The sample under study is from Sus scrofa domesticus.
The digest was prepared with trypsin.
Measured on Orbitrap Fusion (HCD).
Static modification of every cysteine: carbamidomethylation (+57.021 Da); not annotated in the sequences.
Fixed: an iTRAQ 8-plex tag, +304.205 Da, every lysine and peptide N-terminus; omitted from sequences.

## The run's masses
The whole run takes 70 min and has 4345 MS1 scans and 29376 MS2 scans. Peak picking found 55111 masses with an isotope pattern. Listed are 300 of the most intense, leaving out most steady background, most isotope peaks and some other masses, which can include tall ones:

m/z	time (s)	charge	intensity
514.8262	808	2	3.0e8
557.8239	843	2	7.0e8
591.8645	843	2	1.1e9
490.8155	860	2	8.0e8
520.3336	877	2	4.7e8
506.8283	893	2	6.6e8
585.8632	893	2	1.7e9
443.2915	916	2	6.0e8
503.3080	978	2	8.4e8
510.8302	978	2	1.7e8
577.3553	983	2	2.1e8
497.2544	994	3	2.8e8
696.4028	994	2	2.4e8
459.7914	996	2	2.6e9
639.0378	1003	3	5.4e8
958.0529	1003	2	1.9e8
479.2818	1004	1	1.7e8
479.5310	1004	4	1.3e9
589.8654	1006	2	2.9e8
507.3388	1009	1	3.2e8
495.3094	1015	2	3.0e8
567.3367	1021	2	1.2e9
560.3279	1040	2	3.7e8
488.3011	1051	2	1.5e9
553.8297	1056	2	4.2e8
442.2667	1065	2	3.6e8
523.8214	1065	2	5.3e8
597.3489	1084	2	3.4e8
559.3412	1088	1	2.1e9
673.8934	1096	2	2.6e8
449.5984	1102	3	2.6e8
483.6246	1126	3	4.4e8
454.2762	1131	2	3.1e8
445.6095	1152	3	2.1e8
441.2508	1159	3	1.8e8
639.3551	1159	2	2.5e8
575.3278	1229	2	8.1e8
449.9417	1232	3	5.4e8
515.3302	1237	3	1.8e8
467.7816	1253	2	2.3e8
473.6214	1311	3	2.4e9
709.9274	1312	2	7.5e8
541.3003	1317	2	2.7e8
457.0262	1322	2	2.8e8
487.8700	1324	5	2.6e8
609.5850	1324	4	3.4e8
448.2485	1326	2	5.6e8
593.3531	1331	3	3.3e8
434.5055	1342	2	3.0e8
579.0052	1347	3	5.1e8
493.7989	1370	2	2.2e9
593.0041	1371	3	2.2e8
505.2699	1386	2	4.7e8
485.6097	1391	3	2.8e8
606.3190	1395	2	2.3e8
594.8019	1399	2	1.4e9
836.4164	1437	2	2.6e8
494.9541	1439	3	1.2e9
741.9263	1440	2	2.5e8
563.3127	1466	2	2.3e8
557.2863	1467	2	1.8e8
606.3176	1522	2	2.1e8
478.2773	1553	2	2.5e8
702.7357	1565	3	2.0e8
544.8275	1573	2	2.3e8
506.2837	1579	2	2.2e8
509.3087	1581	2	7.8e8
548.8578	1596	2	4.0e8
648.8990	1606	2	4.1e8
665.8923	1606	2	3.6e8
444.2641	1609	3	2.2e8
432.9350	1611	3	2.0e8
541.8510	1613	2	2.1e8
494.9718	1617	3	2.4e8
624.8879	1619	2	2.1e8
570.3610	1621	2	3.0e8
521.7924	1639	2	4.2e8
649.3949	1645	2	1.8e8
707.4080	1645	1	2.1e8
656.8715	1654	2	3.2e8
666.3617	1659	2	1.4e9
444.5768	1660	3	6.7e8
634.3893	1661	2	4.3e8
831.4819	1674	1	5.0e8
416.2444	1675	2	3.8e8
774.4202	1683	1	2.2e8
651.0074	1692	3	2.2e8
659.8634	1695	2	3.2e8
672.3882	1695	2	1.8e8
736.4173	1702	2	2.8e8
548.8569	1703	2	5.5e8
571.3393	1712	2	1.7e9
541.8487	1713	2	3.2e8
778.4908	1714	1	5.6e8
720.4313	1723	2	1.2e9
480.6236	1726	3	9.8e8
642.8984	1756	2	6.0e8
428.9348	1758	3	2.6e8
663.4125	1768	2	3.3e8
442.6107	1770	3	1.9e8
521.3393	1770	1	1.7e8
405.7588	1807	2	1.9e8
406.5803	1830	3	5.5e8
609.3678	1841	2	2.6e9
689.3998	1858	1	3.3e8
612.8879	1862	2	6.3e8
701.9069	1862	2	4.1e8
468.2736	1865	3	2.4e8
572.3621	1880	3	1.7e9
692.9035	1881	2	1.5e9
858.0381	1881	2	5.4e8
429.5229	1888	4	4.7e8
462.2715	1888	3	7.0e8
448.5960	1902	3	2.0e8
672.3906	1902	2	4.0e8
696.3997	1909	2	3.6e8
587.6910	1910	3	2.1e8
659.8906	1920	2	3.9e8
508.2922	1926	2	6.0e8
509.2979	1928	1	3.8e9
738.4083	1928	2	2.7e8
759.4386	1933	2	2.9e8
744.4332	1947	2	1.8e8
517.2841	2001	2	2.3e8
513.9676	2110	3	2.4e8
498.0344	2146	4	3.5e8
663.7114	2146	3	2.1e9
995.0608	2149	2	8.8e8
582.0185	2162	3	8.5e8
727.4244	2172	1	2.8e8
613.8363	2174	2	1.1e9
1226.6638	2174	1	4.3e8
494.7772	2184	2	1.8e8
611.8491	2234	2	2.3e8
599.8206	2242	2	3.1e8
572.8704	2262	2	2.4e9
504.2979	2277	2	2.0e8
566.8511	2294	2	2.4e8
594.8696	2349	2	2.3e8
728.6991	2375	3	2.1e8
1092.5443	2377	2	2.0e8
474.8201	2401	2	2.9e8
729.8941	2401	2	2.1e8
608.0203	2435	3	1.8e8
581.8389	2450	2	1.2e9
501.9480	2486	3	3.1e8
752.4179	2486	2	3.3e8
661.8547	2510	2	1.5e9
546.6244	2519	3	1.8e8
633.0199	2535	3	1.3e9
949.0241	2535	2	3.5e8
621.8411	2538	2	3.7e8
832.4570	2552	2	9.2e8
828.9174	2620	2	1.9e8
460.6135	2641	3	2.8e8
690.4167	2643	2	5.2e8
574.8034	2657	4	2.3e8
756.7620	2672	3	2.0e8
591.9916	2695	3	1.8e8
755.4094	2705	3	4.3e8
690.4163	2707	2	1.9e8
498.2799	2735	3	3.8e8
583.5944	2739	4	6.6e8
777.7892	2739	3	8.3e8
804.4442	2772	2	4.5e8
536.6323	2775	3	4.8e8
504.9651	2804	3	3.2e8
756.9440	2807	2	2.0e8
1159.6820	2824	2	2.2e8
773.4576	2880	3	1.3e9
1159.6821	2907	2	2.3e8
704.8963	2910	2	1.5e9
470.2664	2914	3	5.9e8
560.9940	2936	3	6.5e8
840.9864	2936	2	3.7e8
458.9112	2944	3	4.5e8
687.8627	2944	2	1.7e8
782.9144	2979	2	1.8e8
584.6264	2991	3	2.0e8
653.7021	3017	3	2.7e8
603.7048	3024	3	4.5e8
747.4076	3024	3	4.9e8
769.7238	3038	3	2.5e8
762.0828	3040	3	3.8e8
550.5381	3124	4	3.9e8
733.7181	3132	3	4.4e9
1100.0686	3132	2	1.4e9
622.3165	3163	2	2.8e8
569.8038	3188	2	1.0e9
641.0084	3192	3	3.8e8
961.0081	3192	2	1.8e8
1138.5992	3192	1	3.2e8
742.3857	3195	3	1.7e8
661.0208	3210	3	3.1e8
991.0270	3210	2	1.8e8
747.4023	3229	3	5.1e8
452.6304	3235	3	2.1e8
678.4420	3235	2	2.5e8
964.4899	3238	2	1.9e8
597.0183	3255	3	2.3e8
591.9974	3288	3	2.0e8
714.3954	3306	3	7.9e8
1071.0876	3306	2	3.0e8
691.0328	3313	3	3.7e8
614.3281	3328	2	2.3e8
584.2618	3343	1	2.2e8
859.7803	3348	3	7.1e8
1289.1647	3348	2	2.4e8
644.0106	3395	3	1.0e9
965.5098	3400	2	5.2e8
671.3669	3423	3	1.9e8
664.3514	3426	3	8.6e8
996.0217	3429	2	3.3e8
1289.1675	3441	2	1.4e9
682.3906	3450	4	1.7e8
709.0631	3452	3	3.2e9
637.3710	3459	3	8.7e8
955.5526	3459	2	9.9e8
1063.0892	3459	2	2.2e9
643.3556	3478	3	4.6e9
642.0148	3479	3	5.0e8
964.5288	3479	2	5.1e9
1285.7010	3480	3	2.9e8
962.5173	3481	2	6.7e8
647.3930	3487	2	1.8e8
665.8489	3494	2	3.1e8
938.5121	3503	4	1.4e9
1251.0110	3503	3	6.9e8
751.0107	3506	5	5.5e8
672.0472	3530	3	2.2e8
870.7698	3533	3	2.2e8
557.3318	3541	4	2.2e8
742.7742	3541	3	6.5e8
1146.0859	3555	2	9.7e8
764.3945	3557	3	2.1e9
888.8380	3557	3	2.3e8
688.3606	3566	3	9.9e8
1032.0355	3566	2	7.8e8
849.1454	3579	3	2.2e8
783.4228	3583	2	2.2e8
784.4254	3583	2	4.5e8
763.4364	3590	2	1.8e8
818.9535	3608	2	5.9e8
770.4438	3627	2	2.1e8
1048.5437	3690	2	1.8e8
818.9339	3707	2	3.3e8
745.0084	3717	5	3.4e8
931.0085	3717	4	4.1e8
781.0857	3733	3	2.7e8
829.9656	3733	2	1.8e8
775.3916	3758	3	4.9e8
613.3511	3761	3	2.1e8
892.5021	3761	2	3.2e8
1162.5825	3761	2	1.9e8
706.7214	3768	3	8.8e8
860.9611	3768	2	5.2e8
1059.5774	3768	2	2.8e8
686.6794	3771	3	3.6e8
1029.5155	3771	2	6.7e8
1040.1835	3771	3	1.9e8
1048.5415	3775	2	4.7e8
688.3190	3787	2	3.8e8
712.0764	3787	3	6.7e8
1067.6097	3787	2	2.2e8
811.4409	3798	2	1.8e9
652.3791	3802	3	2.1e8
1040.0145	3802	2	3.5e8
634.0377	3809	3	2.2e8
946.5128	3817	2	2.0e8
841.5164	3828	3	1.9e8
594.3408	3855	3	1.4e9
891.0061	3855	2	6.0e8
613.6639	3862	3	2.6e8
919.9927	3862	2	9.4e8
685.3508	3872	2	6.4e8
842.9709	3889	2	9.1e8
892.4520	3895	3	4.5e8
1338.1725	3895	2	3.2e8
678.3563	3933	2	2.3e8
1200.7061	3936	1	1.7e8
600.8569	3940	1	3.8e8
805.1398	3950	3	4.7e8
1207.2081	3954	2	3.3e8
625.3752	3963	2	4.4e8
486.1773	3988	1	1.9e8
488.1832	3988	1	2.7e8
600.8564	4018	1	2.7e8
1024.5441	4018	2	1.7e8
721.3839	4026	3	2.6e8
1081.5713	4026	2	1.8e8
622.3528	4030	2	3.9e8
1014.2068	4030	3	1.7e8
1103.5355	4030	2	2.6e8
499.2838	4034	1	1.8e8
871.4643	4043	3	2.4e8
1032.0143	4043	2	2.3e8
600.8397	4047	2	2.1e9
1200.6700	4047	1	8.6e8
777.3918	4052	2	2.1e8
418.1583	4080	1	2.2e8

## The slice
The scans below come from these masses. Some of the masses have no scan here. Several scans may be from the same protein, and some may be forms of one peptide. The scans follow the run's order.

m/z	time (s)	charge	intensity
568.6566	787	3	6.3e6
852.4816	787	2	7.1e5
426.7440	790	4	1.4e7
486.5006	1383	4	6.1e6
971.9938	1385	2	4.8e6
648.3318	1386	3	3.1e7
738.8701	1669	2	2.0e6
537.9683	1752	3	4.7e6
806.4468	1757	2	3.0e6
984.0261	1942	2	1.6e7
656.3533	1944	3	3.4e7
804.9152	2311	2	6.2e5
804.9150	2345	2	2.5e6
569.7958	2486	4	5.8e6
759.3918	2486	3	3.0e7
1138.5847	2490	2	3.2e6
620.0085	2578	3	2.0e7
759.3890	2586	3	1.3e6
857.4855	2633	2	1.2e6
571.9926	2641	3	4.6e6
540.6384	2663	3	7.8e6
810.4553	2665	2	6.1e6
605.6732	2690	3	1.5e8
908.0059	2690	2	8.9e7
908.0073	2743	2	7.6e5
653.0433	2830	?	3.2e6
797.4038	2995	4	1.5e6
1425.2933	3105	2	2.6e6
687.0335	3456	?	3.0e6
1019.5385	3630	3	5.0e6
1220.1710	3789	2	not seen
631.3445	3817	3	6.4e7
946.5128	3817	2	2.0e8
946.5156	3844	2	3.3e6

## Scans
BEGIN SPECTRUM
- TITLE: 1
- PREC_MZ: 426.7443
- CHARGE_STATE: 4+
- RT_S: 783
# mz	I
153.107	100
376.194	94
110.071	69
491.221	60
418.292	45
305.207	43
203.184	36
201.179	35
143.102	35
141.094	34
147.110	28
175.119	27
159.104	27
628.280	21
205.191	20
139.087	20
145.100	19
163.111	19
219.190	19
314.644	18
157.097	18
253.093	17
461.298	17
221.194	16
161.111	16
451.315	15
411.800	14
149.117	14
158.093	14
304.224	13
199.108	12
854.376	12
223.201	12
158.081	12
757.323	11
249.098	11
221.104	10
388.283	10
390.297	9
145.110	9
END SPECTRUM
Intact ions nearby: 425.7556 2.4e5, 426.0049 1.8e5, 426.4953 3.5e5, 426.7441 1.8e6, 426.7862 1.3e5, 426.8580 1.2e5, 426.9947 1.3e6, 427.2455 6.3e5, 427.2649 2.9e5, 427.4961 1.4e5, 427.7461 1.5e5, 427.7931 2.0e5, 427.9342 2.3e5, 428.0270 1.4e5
Possible identities:
1. LKPEHDGGSR	near certain, 99%
Source protein: Titin (A0A480SN35)
Labelled peaks: y4 (376.19); Imm-H (110.07); y5 (491.22); y1 (175.12); y6 (628.28); y6^2+ (314.64); y1-17 (158.09); y8 (854.38); y7 (757.32)

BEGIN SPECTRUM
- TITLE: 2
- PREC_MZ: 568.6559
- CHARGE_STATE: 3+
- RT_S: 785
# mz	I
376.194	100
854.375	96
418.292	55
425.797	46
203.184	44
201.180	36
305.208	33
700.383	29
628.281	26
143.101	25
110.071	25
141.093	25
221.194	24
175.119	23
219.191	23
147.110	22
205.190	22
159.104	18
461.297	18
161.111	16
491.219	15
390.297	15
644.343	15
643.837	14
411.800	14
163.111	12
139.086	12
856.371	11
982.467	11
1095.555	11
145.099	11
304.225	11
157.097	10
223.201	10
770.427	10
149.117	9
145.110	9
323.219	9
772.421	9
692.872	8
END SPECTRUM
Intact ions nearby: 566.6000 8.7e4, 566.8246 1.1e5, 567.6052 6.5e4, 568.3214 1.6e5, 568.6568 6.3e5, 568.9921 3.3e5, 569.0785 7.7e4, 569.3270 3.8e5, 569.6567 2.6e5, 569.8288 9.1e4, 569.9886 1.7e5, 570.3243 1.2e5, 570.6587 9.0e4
The same neutral mass as scan 1, in a different charge state and at about the same time. Shared peaks include that scan's y1, y4, y5, y6 and y8.
Possible identities:
1. LKPEHDGGSR	near certain, 99%
Source protein: Titin (A0A480SN35)
Labelled peaks: y4 (376.19); y8 (854.38); b1 (418.29); b2^2+ (425.80); y6 (628.28); Imm-H (110.07); y1 (175.12); y5 (491.22); a1 (390.30); y9^2+ isotope (644.34); y9^2+ (643.84)

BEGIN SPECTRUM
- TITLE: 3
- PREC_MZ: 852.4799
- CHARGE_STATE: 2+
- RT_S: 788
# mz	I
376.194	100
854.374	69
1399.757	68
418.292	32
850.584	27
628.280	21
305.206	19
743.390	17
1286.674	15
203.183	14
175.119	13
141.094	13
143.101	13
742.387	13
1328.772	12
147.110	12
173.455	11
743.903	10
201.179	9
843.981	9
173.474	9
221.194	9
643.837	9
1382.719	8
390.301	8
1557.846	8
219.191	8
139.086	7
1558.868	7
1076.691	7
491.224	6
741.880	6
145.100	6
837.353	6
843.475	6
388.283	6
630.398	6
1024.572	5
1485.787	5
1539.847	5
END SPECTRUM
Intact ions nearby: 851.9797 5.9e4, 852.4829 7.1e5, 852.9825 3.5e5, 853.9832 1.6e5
Same neutral mass as scan 2, in a different charge state and at about the same time. Shared peaks include scan 2's b1, y1, y4, y5, y6, y8 and y9^2+.
Possible identities:
1. LKPEHDGGSR	near certain, 99%
Source protein: Titin (A0A480SN35)
Labelled peaks: y4 (376.19); y8 (854.37); b1 (418.29); b2 (850.58); y6 (628.28); y9 (1286.67); y1 (175.12); b6 (1328.77); precursor-17^2+ (843.98); y9^2+ (643.84); a1 (390.30); b4 (1076.69); y5 (491.22); y8-17 (837.35); precursor-18^2+ (843.48)

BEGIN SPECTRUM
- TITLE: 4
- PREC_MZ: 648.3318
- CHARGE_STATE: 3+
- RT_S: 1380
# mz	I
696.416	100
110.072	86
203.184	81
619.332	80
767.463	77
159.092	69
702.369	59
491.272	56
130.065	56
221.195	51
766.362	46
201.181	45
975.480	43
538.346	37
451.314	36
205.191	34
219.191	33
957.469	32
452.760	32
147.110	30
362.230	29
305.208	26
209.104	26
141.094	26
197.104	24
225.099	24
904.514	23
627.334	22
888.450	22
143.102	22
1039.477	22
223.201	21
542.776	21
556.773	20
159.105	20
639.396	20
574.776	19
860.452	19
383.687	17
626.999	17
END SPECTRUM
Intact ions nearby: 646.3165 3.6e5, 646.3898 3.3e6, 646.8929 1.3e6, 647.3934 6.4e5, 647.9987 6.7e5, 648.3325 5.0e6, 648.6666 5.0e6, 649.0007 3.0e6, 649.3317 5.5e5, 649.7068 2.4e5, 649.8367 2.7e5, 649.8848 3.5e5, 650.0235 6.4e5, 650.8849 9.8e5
Possible identities:
1. GEQM(ox)WSHAGTSK	near certain, 99%
Source protein: Titin (A0A480SN35)
Labelled peaks: y4 (696.42); Imm-H (110.07); b3 (619.33); y5 (767.46); Imm-W (159.09); b4-64 (702.37); b2 (491.27); b4 (766.36); b6-64 (975.48); y2 (538.35); y1 (451.31); y6^2+ (452.76); b1 (362.23); HA internal (209.10); SH-28 internal (197.10); SH internal (225.10); y6 (904.51); precursor-64^3+ isotope (627.33); b5-64 (888.45); b6 (1039.48); y3 (639.40); precursor-64^3+ (627.00)

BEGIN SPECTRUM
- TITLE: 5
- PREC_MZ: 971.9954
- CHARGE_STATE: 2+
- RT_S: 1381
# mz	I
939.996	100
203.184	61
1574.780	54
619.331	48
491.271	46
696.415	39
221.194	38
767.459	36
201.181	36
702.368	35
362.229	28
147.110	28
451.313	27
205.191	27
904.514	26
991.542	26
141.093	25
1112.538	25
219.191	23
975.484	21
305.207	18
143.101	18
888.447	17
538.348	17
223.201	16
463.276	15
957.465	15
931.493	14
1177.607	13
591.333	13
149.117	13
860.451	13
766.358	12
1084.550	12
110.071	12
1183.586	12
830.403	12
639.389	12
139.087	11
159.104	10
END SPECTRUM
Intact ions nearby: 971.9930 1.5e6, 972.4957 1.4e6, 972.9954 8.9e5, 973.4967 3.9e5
Same neutral mass as scan 4, in a different charge state and at about the same time. Shared peaks include that scan's b3, b4, y1, y2, y3, y4, y5 and y6.
Possible identities:
1. GEQM(ox)WSHAGTSK	near certain, 99%
Source protein: Titin (A0A480SN35)
Labelled peaks: precursor-64^2+ (940.00); b3 (619.33); b2 (491.27); y4 (696.42); y5 (767.46); b4-64 (702.37); b1 (362.23); y1 (451.31); y6 (904.51); y7 (991.54); b7-64 (1112.54); whole tag (305.21); b5-64 (888.45); y2 (538.35); a2 (463.28); y8 (1177.61); a3 (591.33); b4 (766.36); Imm-H (110.07); y3 (639.39)

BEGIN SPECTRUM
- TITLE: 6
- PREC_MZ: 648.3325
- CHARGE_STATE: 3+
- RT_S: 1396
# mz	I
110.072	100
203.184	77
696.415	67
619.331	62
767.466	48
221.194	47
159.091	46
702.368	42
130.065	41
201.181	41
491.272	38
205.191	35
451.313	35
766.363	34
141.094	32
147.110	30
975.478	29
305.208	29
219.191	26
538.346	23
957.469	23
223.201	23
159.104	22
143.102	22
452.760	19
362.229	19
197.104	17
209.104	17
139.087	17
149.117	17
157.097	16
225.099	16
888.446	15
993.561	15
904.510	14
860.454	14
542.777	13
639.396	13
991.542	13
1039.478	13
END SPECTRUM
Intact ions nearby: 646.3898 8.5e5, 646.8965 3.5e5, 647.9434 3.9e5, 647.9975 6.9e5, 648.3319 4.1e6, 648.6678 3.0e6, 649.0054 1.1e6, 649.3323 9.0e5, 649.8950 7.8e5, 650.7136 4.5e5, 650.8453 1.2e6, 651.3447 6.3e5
Same neutral mass as scan 5, in a different charge state and at about the same time. Shared peaks include scan 5's b3, b4, y1, y2, y3, y4, y6 and y7.
Possible identities:
1. GEQM(ox)WSHAGTSK	near certain, 99%
Source protein: Titin (A0A480SN35)
Labelled peaks: Imm-H (110.07); y4 (696.42); b3 (619.33); Imm-W (159.09); b4-64 (702.37); b2 (491.27); y1 (451.31); b4 (766.36); b6-64 (975.48); y2 (538.35); y6^2+ (452.76); b1 (362.23); SH-28 internal (197.10); HA internal (209.10); SH internal (225.10); b5-64 (888.45); y6 (904.51); y3 (639.40); y7 (991.54); b6 (1039.48)

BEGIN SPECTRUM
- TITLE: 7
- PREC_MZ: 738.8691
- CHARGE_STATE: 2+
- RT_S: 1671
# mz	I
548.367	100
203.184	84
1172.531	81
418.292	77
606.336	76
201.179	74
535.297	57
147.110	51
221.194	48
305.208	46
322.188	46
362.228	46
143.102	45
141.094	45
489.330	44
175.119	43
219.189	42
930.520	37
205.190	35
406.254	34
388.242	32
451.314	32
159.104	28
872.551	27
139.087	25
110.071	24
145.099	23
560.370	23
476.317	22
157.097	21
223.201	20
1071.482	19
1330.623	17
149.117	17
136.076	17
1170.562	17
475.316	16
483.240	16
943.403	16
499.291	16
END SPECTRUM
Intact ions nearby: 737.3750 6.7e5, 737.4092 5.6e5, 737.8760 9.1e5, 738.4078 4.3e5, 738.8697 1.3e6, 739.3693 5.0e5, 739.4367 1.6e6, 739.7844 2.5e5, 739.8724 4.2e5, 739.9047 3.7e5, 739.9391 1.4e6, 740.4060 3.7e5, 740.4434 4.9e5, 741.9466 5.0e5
Possible identities:
1. TQNSQYEFR	toss-up, 55%
Source protein: Titin (A0A480SN35), if the peptide is right
Labelled peaks: y2 (322.19); y1 (175.12); b1 (406.25); y8 (1071.48); Imm-Y (136.08)

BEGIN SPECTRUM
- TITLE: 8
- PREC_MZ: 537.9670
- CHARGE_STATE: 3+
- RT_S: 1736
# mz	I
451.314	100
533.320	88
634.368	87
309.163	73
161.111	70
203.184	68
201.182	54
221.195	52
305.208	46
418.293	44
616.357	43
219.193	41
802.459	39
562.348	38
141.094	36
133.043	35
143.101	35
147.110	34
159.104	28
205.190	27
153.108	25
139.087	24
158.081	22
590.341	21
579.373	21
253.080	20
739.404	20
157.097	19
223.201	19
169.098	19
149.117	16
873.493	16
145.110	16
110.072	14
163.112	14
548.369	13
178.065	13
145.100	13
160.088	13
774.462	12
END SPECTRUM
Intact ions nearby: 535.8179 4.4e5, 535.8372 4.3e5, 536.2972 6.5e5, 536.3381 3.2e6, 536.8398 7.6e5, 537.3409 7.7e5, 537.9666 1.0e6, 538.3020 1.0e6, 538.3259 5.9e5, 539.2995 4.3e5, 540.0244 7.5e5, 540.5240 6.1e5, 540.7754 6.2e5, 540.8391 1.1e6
Possible identities:
1. LDTPAACQK	near certain, 99%
Source protein: Titin (A0A480SN35)
Labelled peaks: y1 (451.31); b2 (533.32); b3 (634.37); b1 (418.29); b3-18 (616.36); b5 (802.46); y2-17 (562.35); Imm-C(cam) (133.04); y2 (579.37); y3 (739.40); b6 (873.49); a5 (774.46)

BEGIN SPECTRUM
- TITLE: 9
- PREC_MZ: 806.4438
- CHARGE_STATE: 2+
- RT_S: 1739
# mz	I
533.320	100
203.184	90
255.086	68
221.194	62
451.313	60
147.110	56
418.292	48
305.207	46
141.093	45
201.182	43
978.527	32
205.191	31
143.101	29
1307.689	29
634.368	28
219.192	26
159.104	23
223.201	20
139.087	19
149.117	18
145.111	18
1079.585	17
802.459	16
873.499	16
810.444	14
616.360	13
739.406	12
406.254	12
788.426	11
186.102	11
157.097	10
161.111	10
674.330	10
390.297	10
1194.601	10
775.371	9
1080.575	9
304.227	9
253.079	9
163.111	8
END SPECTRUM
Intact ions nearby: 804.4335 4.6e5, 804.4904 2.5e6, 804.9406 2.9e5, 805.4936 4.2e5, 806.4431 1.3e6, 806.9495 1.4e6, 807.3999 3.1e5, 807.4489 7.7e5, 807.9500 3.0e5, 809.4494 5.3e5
The same neutral mass as scan 8, in a different charge state and at about the same time. The peaks in common include that scan's b1, b2, b3, b5, b6, y1 and y3.
Possible identities:
1. LDTPAACQK	near certain, 99%
Source protein: Titin (A0A480SN35)
Labelled peaks: b2 (533.32); y1 (451.31); b1 (418.29); y6 (978.53); b3 (634.37); y7 (1079.59); b5 (802.46); b6 (873.50); y4 (810.44); b3-18 (616.36); y3 (739.41); a1 (390.30); y8 (1194.60)

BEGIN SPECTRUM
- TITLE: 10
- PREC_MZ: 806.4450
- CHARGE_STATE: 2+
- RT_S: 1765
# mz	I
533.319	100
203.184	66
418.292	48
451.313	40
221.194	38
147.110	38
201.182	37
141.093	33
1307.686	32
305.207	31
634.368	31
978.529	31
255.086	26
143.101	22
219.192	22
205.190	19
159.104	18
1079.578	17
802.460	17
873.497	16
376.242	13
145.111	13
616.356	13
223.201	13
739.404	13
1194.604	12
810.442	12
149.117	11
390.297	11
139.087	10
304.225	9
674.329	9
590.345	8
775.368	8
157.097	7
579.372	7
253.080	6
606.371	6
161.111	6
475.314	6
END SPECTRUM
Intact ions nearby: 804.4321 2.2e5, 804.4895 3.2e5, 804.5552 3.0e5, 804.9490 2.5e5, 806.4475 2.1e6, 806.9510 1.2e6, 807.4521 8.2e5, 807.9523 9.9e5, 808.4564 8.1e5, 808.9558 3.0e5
Same precursor as scan 9 and at about the same time. The peaks in common include scan 9's b5, b6, y1, y3, y4, y6, y7 and y8.
Possible identities:
1. LDTPAACQK	near certain, 99%
Source protein: Titin (A0A480SN35)
Labelled peaks: b2 (533.32); b1 (418.29); y1 (451.31); b3 (634.37); y6 (978.53); y7 (1079.58); b5 (802.46); b6 (873.50); b3-18 (616.36); y3 (739.40); y8 (1194.60); y4 (810.44); a1 (390.30); y2 (579.37); a3 (606.37)

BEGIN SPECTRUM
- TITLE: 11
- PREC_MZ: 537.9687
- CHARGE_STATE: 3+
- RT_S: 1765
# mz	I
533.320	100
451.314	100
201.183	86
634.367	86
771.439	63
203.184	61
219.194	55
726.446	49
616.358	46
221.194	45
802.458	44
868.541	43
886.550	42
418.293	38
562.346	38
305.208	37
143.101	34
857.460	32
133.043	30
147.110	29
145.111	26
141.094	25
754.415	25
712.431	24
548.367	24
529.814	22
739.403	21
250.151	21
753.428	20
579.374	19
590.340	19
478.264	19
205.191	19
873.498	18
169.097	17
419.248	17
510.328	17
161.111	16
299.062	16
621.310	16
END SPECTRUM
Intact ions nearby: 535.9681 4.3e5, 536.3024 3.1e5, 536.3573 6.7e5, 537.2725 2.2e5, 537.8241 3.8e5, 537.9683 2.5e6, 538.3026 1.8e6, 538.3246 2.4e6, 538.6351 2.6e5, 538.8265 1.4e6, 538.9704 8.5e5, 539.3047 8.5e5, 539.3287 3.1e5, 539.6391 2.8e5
Same precursor as scan 8 and at about the same time. The peaks in common include scan 8's b1, b2, b3, b5, b6, y1, y2 and y3.
Possible identities:
1. LDTPAACQK	near certain, 99%
Source protein: Titin (A0A480SN35)
Labelled peaks: b2 (533.32); y1 (451.31); b3 (634.37); b3-18 (616.36); b5 (802.46); b1 (418.29); y2-17 (562.35); whole tag (305.21); Imm-C(cam) (133.04); y3 (739.40); y2 (579.37); b6 (873.50)

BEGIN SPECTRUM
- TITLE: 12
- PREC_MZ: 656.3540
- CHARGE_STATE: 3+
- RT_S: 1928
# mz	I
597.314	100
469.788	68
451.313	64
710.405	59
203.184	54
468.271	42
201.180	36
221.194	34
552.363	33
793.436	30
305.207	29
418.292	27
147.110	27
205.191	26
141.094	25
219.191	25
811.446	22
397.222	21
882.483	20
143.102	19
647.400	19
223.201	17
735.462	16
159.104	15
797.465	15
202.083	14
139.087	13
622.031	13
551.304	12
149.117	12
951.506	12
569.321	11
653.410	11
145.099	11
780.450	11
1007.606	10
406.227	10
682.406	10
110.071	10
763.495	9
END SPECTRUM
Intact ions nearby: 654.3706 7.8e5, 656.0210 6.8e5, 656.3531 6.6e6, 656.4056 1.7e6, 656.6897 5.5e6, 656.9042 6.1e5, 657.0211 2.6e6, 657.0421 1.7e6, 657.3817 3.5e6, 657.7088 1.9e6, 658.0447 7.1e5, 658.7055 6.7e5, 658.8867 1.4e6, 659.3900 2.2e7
Possible identities:
1. YEITASNSSGTTK	near certain, 99%
Source protein: Titin (A0A480SN35)
Labelled peaks: b2 (597.31); y1 (451.31); b3 (710.41); b1 (468.27); y2 (552.36); b4-18 (793.44); b4 (811.45); b5 (882.48); y5 (797.47); SN internal (202.08); b6-18 (951.51); a2 (569.32); y3 (653.41); a3 (682.41)

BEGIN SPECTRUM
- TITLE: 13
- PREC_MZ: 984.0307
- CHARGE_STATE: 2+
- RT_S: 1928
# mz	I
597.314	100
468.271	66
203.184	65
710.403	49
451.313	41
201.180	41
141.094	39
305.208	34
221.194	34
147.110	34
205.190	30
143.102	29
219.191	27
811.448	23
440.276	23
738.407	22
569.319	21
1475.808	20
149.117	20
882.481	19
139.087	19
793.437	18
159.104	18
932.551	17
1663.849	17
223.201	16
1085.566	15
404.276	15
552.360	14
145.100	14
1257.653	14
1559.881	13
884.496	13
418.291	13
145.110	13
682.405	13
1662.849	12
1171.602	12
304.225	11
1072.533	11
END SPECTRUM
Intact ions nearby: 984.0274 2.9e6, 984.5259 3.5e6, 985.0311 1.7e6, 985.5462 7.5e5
The same neutral mass as scan 12, at another charge and at about the same time. Shared peaks include that scan's b1, b2, b3, b4, b5, y1 and y2.
Possible identities:
1. YEITASNSSGTTK	near certain, 99%
Source protein: Titin (A0A480SN35)
Labelled peaks: b2 (597.31); b1 (468.27); b3 (710.40); y1 (451.31); whole tag (305.21); b4 (811.45); a1 (440.28); a2 (569.32); b5 (882.48); b4-18 (793.44); y8 (1085.57); y2 (552.36); y10 (1257.65); y6 (884.50); a3 (682.41)

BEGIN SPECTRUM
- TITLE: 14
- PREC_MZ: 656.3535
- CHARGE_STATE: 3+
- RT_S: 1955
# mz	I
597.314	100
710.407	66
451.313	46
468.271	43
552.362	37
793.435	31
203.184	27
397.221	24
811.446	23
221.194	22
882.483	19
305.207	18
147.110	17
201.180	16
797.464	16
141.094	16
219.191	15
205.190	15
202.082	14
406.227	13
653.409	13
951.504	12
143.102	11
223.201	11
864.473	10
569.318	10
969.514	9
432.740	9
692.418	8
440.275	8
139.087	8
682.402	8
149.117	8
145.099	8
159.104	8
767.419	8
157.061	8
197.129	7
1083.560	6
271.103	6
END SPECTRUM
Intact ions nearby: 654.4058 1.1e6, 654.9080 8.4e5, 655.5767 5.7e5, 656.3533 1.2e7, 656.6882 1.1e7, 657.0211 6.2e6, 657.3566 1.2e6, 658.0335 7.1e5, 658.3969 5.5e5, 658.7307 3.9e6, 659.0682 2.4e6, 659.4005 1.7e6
The same precursor as scan 12 and at about the same time. The peaks in common include that scan's b2, b3, b4, b5, y1, y2, y3 and y5.
Possible identities:
1. YEITASNSSGTTK	near certain, 99%
Source protein: Titin (A0A480SN35)
Labelled peaks: b2 (597.31); b3 (710.41); y1 (451.31); b1 (468.27); y2 (552.36); b4-18 (793.44); b4 (811.45); b5 (882.48); y5 (797.46); SN internal (202.08); y3 (653.41); b6-18 (951.50); b5-18 (864.47); a2 (569.32); b6 (969.51); y4-18 (692.42); a1 (440.28); a3 (682.40); b7 (1083.56)

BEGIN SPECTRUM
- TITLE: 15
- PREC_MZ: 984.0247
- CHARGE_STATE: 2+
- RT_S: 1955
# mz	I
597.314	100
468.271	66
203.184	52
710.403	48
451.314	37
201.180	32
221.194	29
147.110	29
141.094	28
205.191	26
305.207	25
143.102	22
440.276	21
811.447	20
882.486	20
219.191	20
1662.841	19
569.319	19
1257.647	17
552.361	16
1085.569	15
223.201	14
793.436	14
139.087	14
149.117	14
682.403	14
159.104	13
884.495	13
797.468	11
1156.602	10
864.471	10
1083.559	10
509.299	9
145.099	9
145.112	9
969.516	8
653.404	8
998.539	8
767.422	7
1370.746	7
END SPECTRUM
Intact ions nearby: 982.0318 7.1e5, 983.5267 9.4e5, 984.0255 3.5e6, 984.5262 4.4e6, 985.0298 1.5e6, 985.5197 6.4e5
The same neutral mass as scan 14, in a different charge state and at about the same time. Recurring here: that scan's b4, b5, b6, b7, y1, y2, y3 and y5.
Possible identities:
1. YEITASNSSGTTK	near certain, 99%
Source protein: Titin (A0A480SN35)
Labelled peaks: b2 (597.31); b1 (468.27); b3 (710.40); y1 (451.31); a1 (440.28); b4 (811.45); b5 (882.49); a2 (569.32); b9 (1257.65); y2 (552.36); y8 (1085.57); b4-18 (793.44); a3 (682.40); y6 (884.50); y5 (797.47); y9 (1156.60); b5-18 (864.47); b7 (1083.56); b6 (969.52); y3 (653.40); y7 (998.54); y11 (1370.75)

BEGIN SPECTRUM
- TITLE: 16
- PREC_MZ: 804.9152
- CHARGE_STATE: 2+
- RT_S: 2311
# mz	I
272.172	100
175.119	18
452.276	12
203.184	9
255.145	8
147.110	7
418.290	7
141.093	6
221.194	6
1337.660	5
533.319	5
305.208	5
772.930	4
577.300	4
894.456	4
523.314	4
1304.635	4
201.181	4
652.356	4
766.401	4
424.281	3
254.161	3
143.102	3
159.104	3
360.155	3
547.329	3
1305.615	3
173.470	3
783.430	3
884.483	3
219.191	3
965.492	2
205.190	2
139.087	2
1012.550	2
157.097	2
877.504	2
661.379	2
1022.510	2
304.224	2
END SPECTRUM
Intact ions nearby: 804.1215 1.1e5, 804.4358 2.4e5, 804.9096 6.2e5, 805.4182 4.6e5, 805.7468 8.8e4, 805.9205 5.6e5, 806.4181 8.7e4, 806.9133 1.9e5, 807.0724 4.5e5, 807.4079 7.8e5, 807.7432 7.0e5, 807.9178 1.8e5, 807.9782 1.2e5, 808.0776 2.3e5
Possible identities:
1. FAENQAGLSDPR	near certain, 99%
Source protein: Titin (A0A480SN35)
Labelled peaks: y2 (272.17); y1 (175.12); b1 (452.28); y2-17 (255.15); b10 (1337.66); whole tag (305.21); b5 (894.46); b2 (523.31); b3 (652.36); b4 (766.40); a1 (424.28); y2-18 (254.16); b6 (965.49); b7 (1022.51)

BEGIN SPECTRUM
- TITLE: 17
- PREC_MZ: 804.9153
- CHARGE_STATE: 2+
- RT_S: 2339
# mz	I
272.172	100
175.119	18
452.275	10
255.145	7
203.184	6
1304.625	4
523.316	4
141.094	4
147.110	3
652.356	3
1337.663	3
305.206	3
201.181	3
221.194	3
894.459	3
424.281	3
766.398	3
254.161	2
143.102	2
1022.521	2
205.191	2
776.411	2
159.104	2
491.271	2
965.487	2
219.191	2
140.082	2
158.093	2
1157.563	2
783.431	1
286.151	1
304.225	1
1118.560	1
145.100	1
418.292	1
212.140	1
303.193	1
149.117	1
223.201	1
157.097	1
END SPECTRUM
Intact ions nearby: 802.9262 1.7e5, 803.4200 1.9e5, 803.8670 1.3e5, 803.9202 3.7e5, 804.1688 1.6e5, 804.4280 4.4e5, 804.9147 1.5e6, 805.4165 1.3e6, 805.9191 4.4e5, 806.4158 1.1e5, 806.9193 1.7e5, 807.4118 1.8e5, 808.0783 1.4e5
The same precursor as scan 16 and at about the same time. Recurring here: that scan's b3, b4, b5, b6, b7, b10, y1 and y2.
Possible identities:
1. FAENQAGLSDPR	near certain, 99%
Source protein: Titin (A0A480SN35)
Labelled peaks: y2 (272.17); y1 (175.12); b1 (452.28); y2-17 (255.15); b2 (523.32); b3 (652.36); b10 (1337.66); b5 (894.46); a1 (424.28); b4 (766.40); y2-18 (254.16); b7 (1022.52); b6 (965.49); y1-17 (158.09); y11 (1157.56); b8-17 (1118.56)

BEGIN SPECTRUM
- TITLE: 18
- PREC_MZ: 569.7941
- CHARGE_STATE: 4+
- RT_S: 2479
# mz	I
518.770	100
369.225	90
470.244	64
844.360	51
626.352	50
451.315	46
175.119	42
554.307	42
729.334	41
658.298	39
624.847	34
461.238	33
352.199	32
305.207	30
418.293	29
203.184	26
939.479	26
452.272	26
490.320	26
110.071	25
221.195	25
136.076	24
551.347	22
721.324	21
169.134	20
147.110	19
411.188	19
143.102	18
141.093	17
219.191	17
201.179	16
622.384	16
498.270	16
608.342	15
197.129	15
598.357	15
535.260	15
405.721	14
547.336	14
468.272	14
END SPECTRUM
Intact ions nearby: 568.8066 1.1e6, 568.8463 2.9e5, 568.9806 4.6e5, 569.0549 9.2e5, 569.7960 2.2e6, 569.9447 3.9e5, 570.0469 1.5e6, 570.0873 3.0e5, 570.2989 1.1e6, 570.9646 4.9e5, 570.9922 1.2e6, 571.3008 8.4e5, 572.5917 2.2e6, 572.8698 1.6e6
Possible identities:
1. PSHPSEPVLAIDACEPPR	near certain, 99%
Source protein: Titin (A0A480SN35)
Labelled peaks: b7^2+ (518.77); y3 (369.23); b6^2+ (470.24); y7 (844.36); b3 (626.35); y1 (175.12); y6 (729.33); y5 (658.30); b9^2+ (624.85); b6-18^2+ (461.24); y3-17 (352.20); b6 (939.48); Imm-H (110.07); PV-28 internal (169.13); PSEP internal (411.19); y4 (498.27); b3-18 (608.34); PV internal (197.13); a3 (598.36); b5^2+ (405.72)

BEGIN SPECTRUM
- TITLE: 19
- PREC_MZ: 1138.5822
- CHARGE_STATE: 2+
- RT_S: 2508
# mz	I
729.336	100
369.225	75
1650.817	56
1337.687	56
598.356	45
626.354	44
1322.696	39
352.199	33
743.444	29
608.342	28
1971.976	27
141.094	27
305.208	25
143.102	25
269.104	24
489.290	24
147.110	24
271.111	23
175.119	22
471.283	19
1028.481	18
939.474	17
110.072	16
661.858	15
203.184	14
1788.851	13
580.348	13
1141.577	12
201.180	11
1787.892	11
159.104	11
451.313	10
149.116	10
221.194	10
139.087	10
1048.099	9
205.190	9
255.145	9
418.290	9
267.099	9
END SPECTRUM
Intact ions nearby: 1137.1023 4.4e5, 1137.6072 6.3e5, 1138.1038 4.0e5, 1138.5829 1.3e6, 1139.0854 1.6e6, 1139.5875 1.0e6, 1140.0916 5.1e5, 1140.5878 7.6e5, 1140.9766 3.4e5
Same neutral mass as scan 18, at another charge and at about the same time. Recurring here: that scan's b3, b6, y1, y3 and y6.
Possible identities:
1. PSHPSEPVLAIDACEPPR	very likely, 90%
Source protein: Titin (A0A480SN35)
Labelled peaks: y6 (729.34); y3 (369.23); y15 (1650.82); y12 (1337.69); a3 (598.36); b3 (626.35); y3-17 (352.20); b3-18 (608.34); b2 (489.29); y1 (175.12); b2-18 (471.28); y9 (1028.48); b6 (939.47); Imm-H (110.07); y10 (1141.58); y16 (1787.89); y2-17 (255.15)

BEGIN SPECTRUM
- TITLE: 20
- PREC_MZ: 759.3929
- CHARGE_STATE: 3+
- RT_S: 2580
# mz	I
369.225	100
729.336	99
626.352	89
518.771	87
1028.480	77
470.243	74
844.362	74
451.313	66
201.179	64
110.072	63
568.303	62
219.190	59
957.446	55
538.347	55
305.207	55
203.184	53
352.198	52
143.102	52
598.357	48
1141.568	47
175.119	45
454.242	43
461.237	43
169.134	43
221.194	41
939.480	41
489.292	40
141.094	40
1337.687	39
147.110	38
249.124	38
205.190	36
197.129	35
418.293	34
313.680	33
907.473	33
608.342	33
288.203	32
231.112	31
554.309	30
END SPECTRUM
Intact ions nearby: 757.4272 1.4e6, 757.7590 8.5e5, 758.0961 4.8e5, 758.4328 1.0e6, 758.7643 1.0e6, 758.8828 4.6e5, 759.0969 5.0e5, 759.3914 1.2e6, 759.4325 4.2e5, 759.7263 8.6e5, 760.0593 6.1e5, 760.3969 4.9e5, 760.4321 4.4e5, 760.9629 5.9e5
The same neutral mass as scan 19, in a different charge state. Recurring here: that scan's b3, b6, y1, y3, y6, y9, y10 and y12.
Possible identities:
1. PSHPSEPVLAIDACEPPR	near certain, 99%
Source protein: Titin (A0A480SN35)
Labelled peaks: y3 (369.23); y6 (729.34); b3 (626.35); b7^2+ (518.77); y9 (1028.48); b6^2+ (470.24); y7 (844.36); Imm-H (110.07); b8^2+ (568.30); y8 (957.45); y3-17 (352.20); a3 (598.36); y10 (1141.57); y1 (175.12); b6-18^2+ (461.24); PV-28 internal (169.13); b6 (939.48); b2 (489.29); y12 (1337.69); PV internal (197.13); b3^2+ (313.68); b3-18 (608.34)

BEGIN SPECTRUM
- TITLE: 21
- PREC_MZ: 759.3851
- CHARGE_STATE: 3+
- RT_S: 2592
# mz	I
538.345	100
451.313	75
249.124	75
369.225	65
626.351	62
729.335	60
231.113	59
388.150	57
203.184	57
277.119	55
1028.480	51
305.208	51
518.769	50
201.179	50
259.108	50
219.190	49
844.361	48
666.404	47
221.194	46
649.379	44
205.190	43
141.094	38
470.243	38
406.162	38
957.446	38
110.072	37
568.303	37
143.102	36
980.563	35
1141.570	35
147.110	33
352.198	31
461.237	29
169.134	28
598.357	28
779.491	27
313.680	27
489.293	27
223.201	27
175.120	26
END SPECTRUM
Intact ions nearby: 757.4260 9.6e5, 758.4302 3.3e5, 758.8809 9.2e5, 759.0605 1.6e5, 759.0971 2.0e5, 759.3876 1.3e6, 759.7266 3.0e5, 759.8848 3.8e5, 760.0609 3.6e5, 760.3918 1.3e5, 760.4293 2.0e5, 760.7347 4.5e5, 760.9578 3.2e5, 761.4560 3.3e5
Same neutral mass as scan 18, in a different charge state, but 2 min later. Recurring here: scan 18's b3, b6^2+, b7^2+, y1, y3, y6 and y7.
Possible identities:
1. PSHPSEPVLAIDACEPPR	near certain, 99%
Source protein: Titin (A0A480SN35)
Labelled peaks: y3 (369.23); b3 (626.35); y6 (729.34); y9 (1028.48); b7^2+ (518.77); y7 (844.36); b6^2+ (470.24); y8 (957.45); Imm-H (110.07); b8^2+ (568.30); y10 (1141.57); y3-17 (352.20); b6-18^2+ (461.24); a3 (598.36); b3^2+ (313.68); b2 (489.29); y1 (175.12)

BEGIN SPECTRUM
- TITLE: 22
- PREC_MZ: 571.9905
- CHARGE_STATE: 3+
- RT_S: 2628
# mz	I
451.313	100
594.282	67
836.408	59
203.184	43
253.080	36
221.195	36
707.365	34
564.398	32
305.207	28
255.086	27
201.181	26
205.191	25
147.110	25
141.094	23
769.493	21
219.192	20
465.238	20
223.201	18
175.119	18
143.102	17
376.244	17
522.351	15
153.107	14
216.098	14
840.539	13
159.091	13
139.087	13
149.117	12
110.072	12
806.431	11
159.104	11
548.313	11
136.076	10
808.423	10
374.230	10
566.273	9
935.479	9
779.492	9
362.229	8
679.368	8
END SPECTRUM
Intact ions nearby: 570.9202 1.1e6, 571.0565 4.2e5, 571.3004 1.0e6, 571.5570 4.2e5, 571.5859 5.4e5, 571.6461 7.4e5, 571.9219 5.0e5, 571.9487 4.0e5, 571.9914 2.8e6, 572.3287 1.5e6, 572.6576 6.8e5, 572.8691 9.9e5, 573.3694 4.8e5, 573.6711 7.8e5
Possible identities:
1. CEIEVSQLK	near certain, 99%
Source protein: Titin (A0A480SN35)
Labelled peaks: y1 (451.31); b2 (594.28); b4 (836.41); b3 (707.37); y2 (564.40); b1 (465.24); y7^3+ (374.23); b5 (935.48); y4 (779.49); a3 (679.37)

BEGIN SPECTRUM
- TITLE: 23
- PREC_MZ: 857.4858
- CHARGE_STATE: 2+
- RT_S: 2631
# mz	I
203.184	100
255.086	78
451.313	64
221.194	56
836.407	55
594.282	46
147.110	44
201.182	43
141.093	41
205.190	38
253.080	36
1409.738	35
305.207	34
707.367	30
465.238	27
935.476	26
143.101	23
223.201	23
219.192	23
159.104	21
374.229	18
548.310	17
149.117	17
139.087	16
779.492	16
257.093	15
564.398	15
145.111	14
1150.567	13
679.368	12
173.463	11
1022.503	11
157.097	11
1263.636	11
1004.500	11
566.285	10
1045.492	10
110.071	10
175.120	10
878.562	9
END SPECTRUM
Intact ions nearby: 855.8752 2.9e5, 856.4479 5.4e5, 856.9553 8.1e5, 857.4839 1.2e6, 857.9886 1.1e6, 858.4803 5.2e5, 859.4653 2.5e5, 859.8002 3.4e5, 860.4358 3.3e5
The same neutral mass as scan 22, at another charge and at about the same time. The peaks in common include scan 22's b1, b2, b3, b4, b5, y1, y2 and y4.
Possible identities:
1. CEIEVSQLK	near certain, 99%
Source protein: Titin (A0A480SN35)
Labelled peaks: y1 (451.31); b4 (836.41); b2 (594.28); b3 (707.37); b1 (465.24); b5 (935.48); y4 (779.49); y2 (564.40); b7 (1150.57); a3 (679.37); b6 (1022.50); b8 (1263.64); b6-18 (1004.50); a2 (566.29); y5 (878.56)

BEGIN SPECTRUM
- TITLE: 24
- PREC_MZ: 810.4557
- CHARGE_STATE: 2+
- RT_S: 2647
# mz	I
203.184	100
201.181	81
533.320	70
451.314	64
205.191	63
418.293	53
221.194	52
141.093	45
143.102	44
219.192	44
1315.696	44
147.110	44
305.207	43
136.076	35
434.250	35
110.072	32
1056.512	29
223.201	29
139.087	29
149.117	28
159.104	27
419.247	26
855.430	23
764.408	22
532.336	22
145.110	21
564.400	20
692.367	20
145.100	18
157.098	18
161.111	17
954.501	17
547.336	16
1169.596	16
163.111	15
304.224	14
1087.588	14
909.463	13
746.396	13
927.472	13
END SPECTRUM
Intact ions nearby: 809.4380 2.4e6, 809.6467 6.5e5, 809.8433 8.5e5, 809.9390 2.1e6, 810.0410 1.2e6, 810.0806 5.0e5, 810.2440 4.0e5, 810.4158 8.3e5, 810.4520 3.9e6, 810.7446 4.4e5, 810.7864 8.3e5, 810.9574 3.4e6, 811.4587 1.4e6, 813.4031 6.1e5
Possible identities:
1. LN(deam)SGSYELK	near certain, 99%
Source protein: Titin (A0A480SN35)
Labelled peaks: b2 (533.32); y1 (451.31); b1 (418.29); Imm-Y (136.08); b7 (1056.51); b5 (764.41); y2 (564.40); b8 (1169.60); y7 (1087.59); b6-18 (909.46); b5-18 (746.40); b6 (927.47)

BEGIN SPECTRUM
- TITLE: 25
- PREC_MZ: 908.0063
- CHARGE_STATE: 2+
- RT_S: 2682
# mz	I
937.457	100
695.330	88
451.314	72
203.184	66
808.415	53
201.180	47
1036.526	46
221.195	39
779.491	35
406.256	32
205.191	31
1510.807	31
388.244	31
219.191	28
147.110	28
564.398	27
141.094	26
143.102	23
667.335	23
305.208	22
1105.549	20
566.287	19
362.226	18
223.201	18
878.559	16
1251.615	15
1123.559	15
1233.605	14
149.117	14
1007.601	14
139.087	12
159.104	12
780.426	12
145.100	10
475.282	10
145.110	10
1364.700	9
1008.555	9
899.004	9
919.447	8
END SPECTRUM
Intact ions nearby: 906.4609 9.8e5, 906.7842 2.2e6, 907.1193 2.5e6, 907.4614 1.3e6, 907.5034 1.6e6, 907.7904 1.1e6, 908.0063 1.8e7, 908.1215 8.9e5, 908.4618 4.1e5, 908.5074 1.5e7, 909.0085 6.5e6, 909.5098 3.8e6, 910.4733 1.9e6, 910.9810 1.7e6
Relative to scan 23, this peptide measures about 101.04 Da heavier. Recurring here: scan 23's y1, y2, y4 and y5. Shifted by that mass: scan 23's b1 to 566.29 (b2 here), b2 to 695.33 (b3 here), b3 to 808.42 (b4 here), b4 to 937.46 (b5 here), b5 to 1036.53 (b6 here).
Possible identities:
1. TCEIEVSQLK	near certain, 99%
Source protein: Titin (A0A480SN35)
Labelled peaks: b5 (937.46); b3 (695.33); y1 (451.31); b4 (808.42); b6 (1036.53); y4 (779.49); b1 (406.26); y2 (564.40); a3 (667.34); b7-18 (1105.55); b2 (566.29); y5 (878.56); b8 (1251.62); b7 (1123.56); b8-18 (1233.61); y6 (1007.60); a4 (780.43); b9 (1364.70); precursor-18^2+ (899.00); b5-18 (919.45)

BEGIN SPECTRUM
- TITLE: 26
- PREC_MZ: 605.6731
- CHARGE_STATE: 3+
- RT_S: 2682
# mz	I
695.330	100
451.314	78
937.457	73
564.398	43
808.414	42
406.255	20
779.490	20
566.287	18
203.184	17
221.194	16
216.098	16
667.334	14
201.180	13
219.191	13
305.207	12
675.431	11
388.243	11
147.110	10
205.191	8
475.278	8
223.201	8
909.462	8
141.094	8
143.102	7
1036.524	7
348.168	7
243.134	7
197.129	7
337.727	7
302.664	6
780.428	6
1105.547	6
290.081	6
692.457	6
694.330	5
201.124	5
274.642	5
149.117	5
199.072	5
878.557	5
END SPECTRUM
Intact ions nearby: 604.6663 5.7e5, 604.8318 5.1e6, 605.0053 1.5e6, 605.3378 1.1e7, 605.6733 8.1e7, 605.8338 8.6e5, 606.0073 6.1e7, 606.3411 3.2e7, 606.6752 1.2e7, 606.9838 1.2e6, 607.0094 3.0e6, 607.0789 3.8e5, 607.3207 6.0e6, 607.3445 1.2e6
The same neutral mass as scan 25, at another charge and at about the same time. The peaks in common include scan 25's b3, b4, b5, b6, y1, y2, y4 and y5.
Possible identities:
1. TCEIEVSQLK	near certain, 99%
Source protein: Titin (A0A480SN35)
Labelled peaks: b3 (695.33); y1 (451.31); b5 (937.46); y2 (564.40); b4 (808.41); b1 (406.26); y4 (779.49); b2 (566.29); SQ internal (216.10); a3 (667.33); y3-17 (675.43); a5 (909.46); b6 (1036.52); EI internal (243.13); b7-18 (1105.55); CE internal (290.08); y3 (692.46); y5 (878.56)

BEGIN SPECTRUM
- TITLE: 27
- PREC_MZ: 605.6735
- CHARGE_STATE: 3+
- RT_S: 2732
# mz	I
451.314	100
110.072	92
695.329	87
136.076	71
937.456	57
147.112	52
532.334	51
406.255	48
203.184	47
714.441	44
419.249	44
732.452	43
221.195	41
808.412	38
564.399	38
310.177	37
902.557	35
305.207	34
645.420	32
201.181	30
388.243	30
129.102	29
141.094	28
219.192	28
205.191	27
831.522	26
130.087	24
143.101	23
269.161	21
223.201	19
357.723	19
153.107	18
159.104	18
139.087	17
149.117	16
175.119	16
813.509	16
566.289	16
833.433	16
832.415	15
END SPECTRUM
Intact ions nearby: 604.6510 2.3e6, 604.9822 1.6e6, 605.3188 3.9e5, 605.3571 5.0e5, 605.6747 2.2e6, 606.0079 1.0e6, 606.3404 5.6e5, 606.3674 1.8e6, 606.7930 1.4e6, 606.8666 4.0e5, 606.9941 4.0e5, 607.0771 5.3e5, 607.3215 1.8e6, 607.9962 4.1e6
Same neutral mass as scan 25, in a different charge state. Shared peaks include that scan's b1, b2, b3, b4, b5, y1 and y2.
Possible identities:
1. TCEIEVSQLK	near certain, 99%
Source protein: Titin (A0A480SN35)
Labelled peaks: y1 (451.31); b3 (695.33); b5 (937.46); b1 (406.26); b4 (808.41); y2 (564.40); b2 (566.29)

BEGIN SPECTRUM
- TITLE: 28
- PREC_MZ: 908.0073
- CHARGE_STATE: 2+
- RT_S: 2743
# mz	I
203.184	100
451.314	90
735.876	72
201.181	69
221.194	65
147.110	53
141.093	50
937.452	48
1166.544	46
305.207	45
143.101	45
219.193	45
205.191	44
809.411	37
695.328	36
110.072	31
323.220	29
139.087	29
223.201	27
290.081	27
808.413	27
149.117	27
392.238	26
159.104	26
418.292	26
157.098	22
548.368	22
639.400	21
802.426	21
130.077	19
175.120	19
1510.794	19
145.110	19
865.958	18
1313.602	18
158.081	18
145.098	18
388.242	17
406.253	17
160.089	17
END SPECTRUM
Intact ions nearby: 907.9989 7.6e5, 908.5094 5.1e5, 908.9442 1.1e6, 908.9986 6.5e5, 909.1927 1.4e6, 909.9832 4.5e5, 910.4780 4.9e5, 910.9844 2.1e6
Same neutral mass as scan 27, at another charge and at about the same time. The peaks in common include scan 27's b1, b3, b4, b5 and y1.
Possible identities:
1. TCEIEVSQLK	near certain, 99%
Source protein: Titin (A0A480SN35)
Labelled peaks: y1 (451.31); b5 (937.45); whole tag (305.21); b3 (695.33); b4 (808.41); b1 (406.25)

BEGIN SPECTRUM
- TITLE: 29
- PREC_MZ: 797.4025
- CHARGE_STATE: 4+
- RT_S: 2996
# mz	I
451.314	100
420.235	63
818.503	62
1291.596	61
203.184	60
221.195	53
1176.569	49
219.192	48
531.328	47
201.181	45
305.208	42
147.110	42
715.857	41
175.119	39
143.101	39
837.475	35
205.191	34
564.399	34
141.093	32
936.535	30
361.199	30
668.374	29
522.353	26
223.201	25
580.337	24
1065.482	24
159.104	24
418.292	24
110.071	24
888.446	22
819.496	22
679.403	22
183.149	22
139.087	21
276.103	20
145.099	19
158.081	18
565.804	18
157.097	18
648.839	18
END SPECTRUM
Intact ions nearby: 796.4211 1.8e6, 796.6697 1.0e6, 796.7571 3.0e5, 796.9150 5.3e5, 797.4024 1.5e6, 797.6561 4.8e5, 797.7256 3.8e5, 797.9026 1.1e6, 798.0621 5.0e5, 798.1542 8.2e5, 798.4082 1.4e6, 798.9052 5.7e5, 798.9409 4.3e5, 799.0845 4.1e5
Possible identities:
1. FQVSAVNCAGQGEPIEM(ox)TEPAQAK	likely, 70%
2. FQVSAVNCAGQGEP(ox)IEMTEPAQAK	long shot, 20%
Source protein: Titin (A0A480SN35)
Labelled peaks under the best match: y1 (451.31); y5 (818.50); b5 (837.48); b6 (936.54); y2 (522.35); b2 (580.34); b3 (679.40)

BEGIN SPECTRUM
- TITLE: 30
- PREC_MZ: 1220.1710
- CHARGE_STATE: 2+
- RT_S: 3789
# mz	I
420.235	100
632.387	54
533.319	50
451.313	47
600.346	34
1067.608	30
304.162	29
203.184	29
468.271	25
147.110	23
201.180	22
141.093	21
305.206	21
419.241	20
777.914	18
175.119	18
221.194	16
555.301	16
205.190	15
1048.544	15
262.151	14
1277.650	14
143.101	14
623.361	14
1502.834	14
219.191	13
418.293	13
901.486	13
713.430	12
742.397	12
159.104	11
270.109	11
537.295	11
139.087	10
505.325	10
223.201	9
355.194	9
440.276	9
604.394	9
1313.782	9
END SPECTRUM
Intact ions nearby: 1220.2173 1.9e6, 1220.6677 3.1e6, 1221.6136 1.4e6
Possible identities:
1. YSIQNTDSSSLLIIPQVTR	very likely, 90%
Source protein: Titin (A0A480SN35)
Labelled peaks: y5 (600.35); b1 (468.27); y1 (175.12); b2 (555.30); y6 (713.43); b2-18 (537.30); a1 (440.28); y12 (1313.78)

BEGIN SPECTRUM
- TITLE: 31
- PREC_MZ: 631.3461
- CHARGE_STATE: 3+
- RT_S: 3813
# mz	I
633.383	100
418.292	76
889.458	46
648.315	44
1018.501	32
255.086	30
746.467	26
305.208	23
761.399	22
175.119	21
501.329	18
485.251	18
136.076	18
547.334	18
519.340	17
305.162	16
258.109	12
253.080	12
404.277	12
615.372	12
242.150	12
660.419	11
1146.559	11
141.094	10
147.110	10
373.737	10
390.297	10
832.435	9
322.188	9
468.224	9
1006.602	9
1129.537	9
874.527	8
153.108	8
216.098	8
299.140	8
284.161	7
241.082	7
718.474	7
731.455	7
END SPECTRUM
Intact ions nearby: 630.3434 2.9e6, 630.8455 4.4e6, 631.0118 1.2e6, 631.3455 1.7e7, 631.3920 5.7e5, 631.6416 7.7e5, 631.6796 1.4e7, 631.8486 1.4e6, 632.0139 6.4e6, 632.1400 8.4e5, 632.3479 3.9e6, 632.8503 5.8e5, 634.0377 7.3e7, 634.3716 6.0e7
Possible identities:
1. ITNLQEGAIYYFR	near certain, 99%
Source protein: Titin (A0A480SN35)
Labelled peaks: b3 (633.38); y7 (889.46); y4 (648.32); y8 (1018.50); b4 (746.47); y5 (761.40); y1 (175.12); b2-18 (501.33); y3 (485.25); Imm-Y (136.08); b2 (519.34); y2-17 (305.16); QE internal (258.11); b3-18 (615.37); LQ internal (242.15); y9 (1146.56); y6 (832.44); y2 (322.19); y3-17 (468.22); y9-17 (1129.54); b5 (874.53); TN internal (216.10); a4 (718.47)

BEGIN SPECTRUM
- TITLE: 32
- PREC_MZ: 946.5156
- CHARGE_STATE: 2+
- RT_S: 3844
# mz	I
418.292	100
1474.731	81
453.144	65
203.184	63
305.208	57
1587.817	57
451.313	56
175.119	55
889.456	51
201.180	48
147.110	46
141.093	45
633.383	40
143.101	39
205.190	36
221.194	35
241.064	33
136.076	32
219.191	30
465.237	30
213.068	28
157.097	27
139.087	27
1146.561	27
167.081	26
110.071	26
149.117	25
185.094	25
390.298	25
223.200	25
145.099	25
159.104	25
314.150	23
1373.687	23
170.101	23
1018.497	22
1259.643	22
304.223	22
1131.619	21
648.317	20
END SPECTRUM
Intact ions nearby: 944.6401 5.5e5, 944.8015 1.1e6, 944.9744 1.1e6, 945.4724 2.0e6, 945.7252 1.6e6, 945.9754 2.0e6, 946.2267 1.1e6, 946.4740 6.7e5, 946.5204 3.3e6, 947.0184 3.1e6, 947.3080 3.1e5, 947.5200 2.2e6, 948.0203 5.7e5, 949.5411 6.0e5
Same neutral mass as scan 31, at another charge. The peaks in common include that scan's b3, y1, y4, y7, y8 and y9.
Possible identities:
1. ITNLQEGAIYYFR	near certain, 99%
Source protein: Titin (A0A480SN35)
Labelled peaks: b1 (418.29); y12 (1474.73); y1 (175.12); y7 (889.46); b3 (633.38); Imm-Y (136.08); y9 (1146.56); a1 (390.30); y11 (1373.69); y8 (1018.50); y10 (1259.64); b8 (1131.62); y4 (648.32)

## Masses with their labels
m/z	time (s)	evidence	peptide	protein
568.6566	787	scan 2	LKPEHDGGSR	Titin (A0A480SN35)
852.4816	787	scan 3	LKPEHDGGSR	Titin (A0A480SN35)
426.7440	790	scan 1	LKPEHDGGSR	Titin (A0A480SN35)
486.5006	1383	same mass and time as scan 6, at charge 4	GEQM(ox)WSHAGTSK	Titin (A0A480SN35)
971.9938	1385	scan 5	GEQM(ox)WSHAGTSK	Titin (A0A480SN35)
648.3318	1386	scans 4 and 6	GEQM(ox)WSHAGTSK	Titin (A0A480SN35)
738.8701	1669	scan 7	TQNSQYEFR (uncertain)	Titin (A0A480SN35), if the peptide is right
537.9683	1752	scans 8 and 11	LDTPAACQK	Titin (A0A480SN35)
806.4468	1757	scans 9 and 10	LDTPAACQK	Titin (A0A480SN35)
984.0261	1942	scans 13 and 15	YEITASNSSGTTK	Titin (A0A480SN35)
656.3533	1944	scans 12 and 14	YEITASNSSGTTK	Titin (A0A480SN35)
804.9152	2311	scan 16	FAENQAGLSDPR	Titin (A0A480SN35)
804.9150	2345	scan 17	FAENQAGLSDPR	Titin (A0A480SN35)
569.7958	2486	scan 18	PSHPSEPVLAIDACEPPR	Titin (A0A480SN35)
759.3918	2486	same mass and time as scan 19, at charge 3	PSHPSEPVLAIDACEPPR	Titin (A0A480SN35)
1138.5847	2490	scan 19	PSHPSEPVLAIDACEPPR	Titin (A0A480SN35)
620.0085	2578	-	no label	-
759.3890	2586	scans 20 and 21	PSHPSEPVLAIDACEPPR	Titin (A0A480SN35)
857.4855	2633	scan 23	CEIEVSQLK	Titin (A0A480SN35)
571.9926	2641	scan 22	CEIEVSQLK	Titin (A0A480SN35)
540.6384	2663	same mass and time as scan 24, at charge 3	LN(deam)SGSYELK	Titin (A0A480SN35)
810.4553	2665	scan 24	LN(deam)SGSYELK	Titin (A0A480SN35)
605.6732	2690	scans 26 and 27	TCEIEVSQLK	Titin (A0A480SN35)
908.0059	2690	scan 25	TCEIEVSQLK	Titin (A0A480SN35)
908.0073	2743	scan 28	TCEIEVSQLK	Titin (A0A480SN35)
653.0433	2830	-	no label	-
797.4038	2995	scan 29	FQVSAVNCAGQGEPIEM(ox)TEPAQAK (site uncertain)	Titin (A0A480SN35)
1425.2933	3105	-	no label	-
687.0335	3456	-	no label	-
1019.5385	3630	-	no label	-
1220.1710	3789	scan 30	YSIQNTDSSSLLIIPQVTR	Titin (A0A480SN35)
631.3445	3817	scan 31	ITNLQEGAIYYFR	Titin (A0A480SN35)
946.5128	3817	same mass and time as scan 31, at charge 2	ITNLQEGAIYYFR	Titin (A0A480SN35)
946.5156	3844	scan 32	ITNLQEGAIYYFR	Titin (A0A480SN35)

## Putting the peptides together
- Scans 1, 2, 3, 4, 5, 6, 8, 9, 10, 11, 12, 13, 14, 15, 16, 17, 18, 19, 20, 21, 22, 23, 24, 25, 26, 27, 28, 29, 30, 31 and 32: 12 peptides of Titin (A0A480SN35). These scans cover residues 21113-21125, 21171-21180, 21223-21234, 21322-21334, 21530-21547, 21713-21721, 22015-22038, 22093-22111, 22138-22146 and 22280-22301 of its 28113 residues. Scan 7 may belong here too.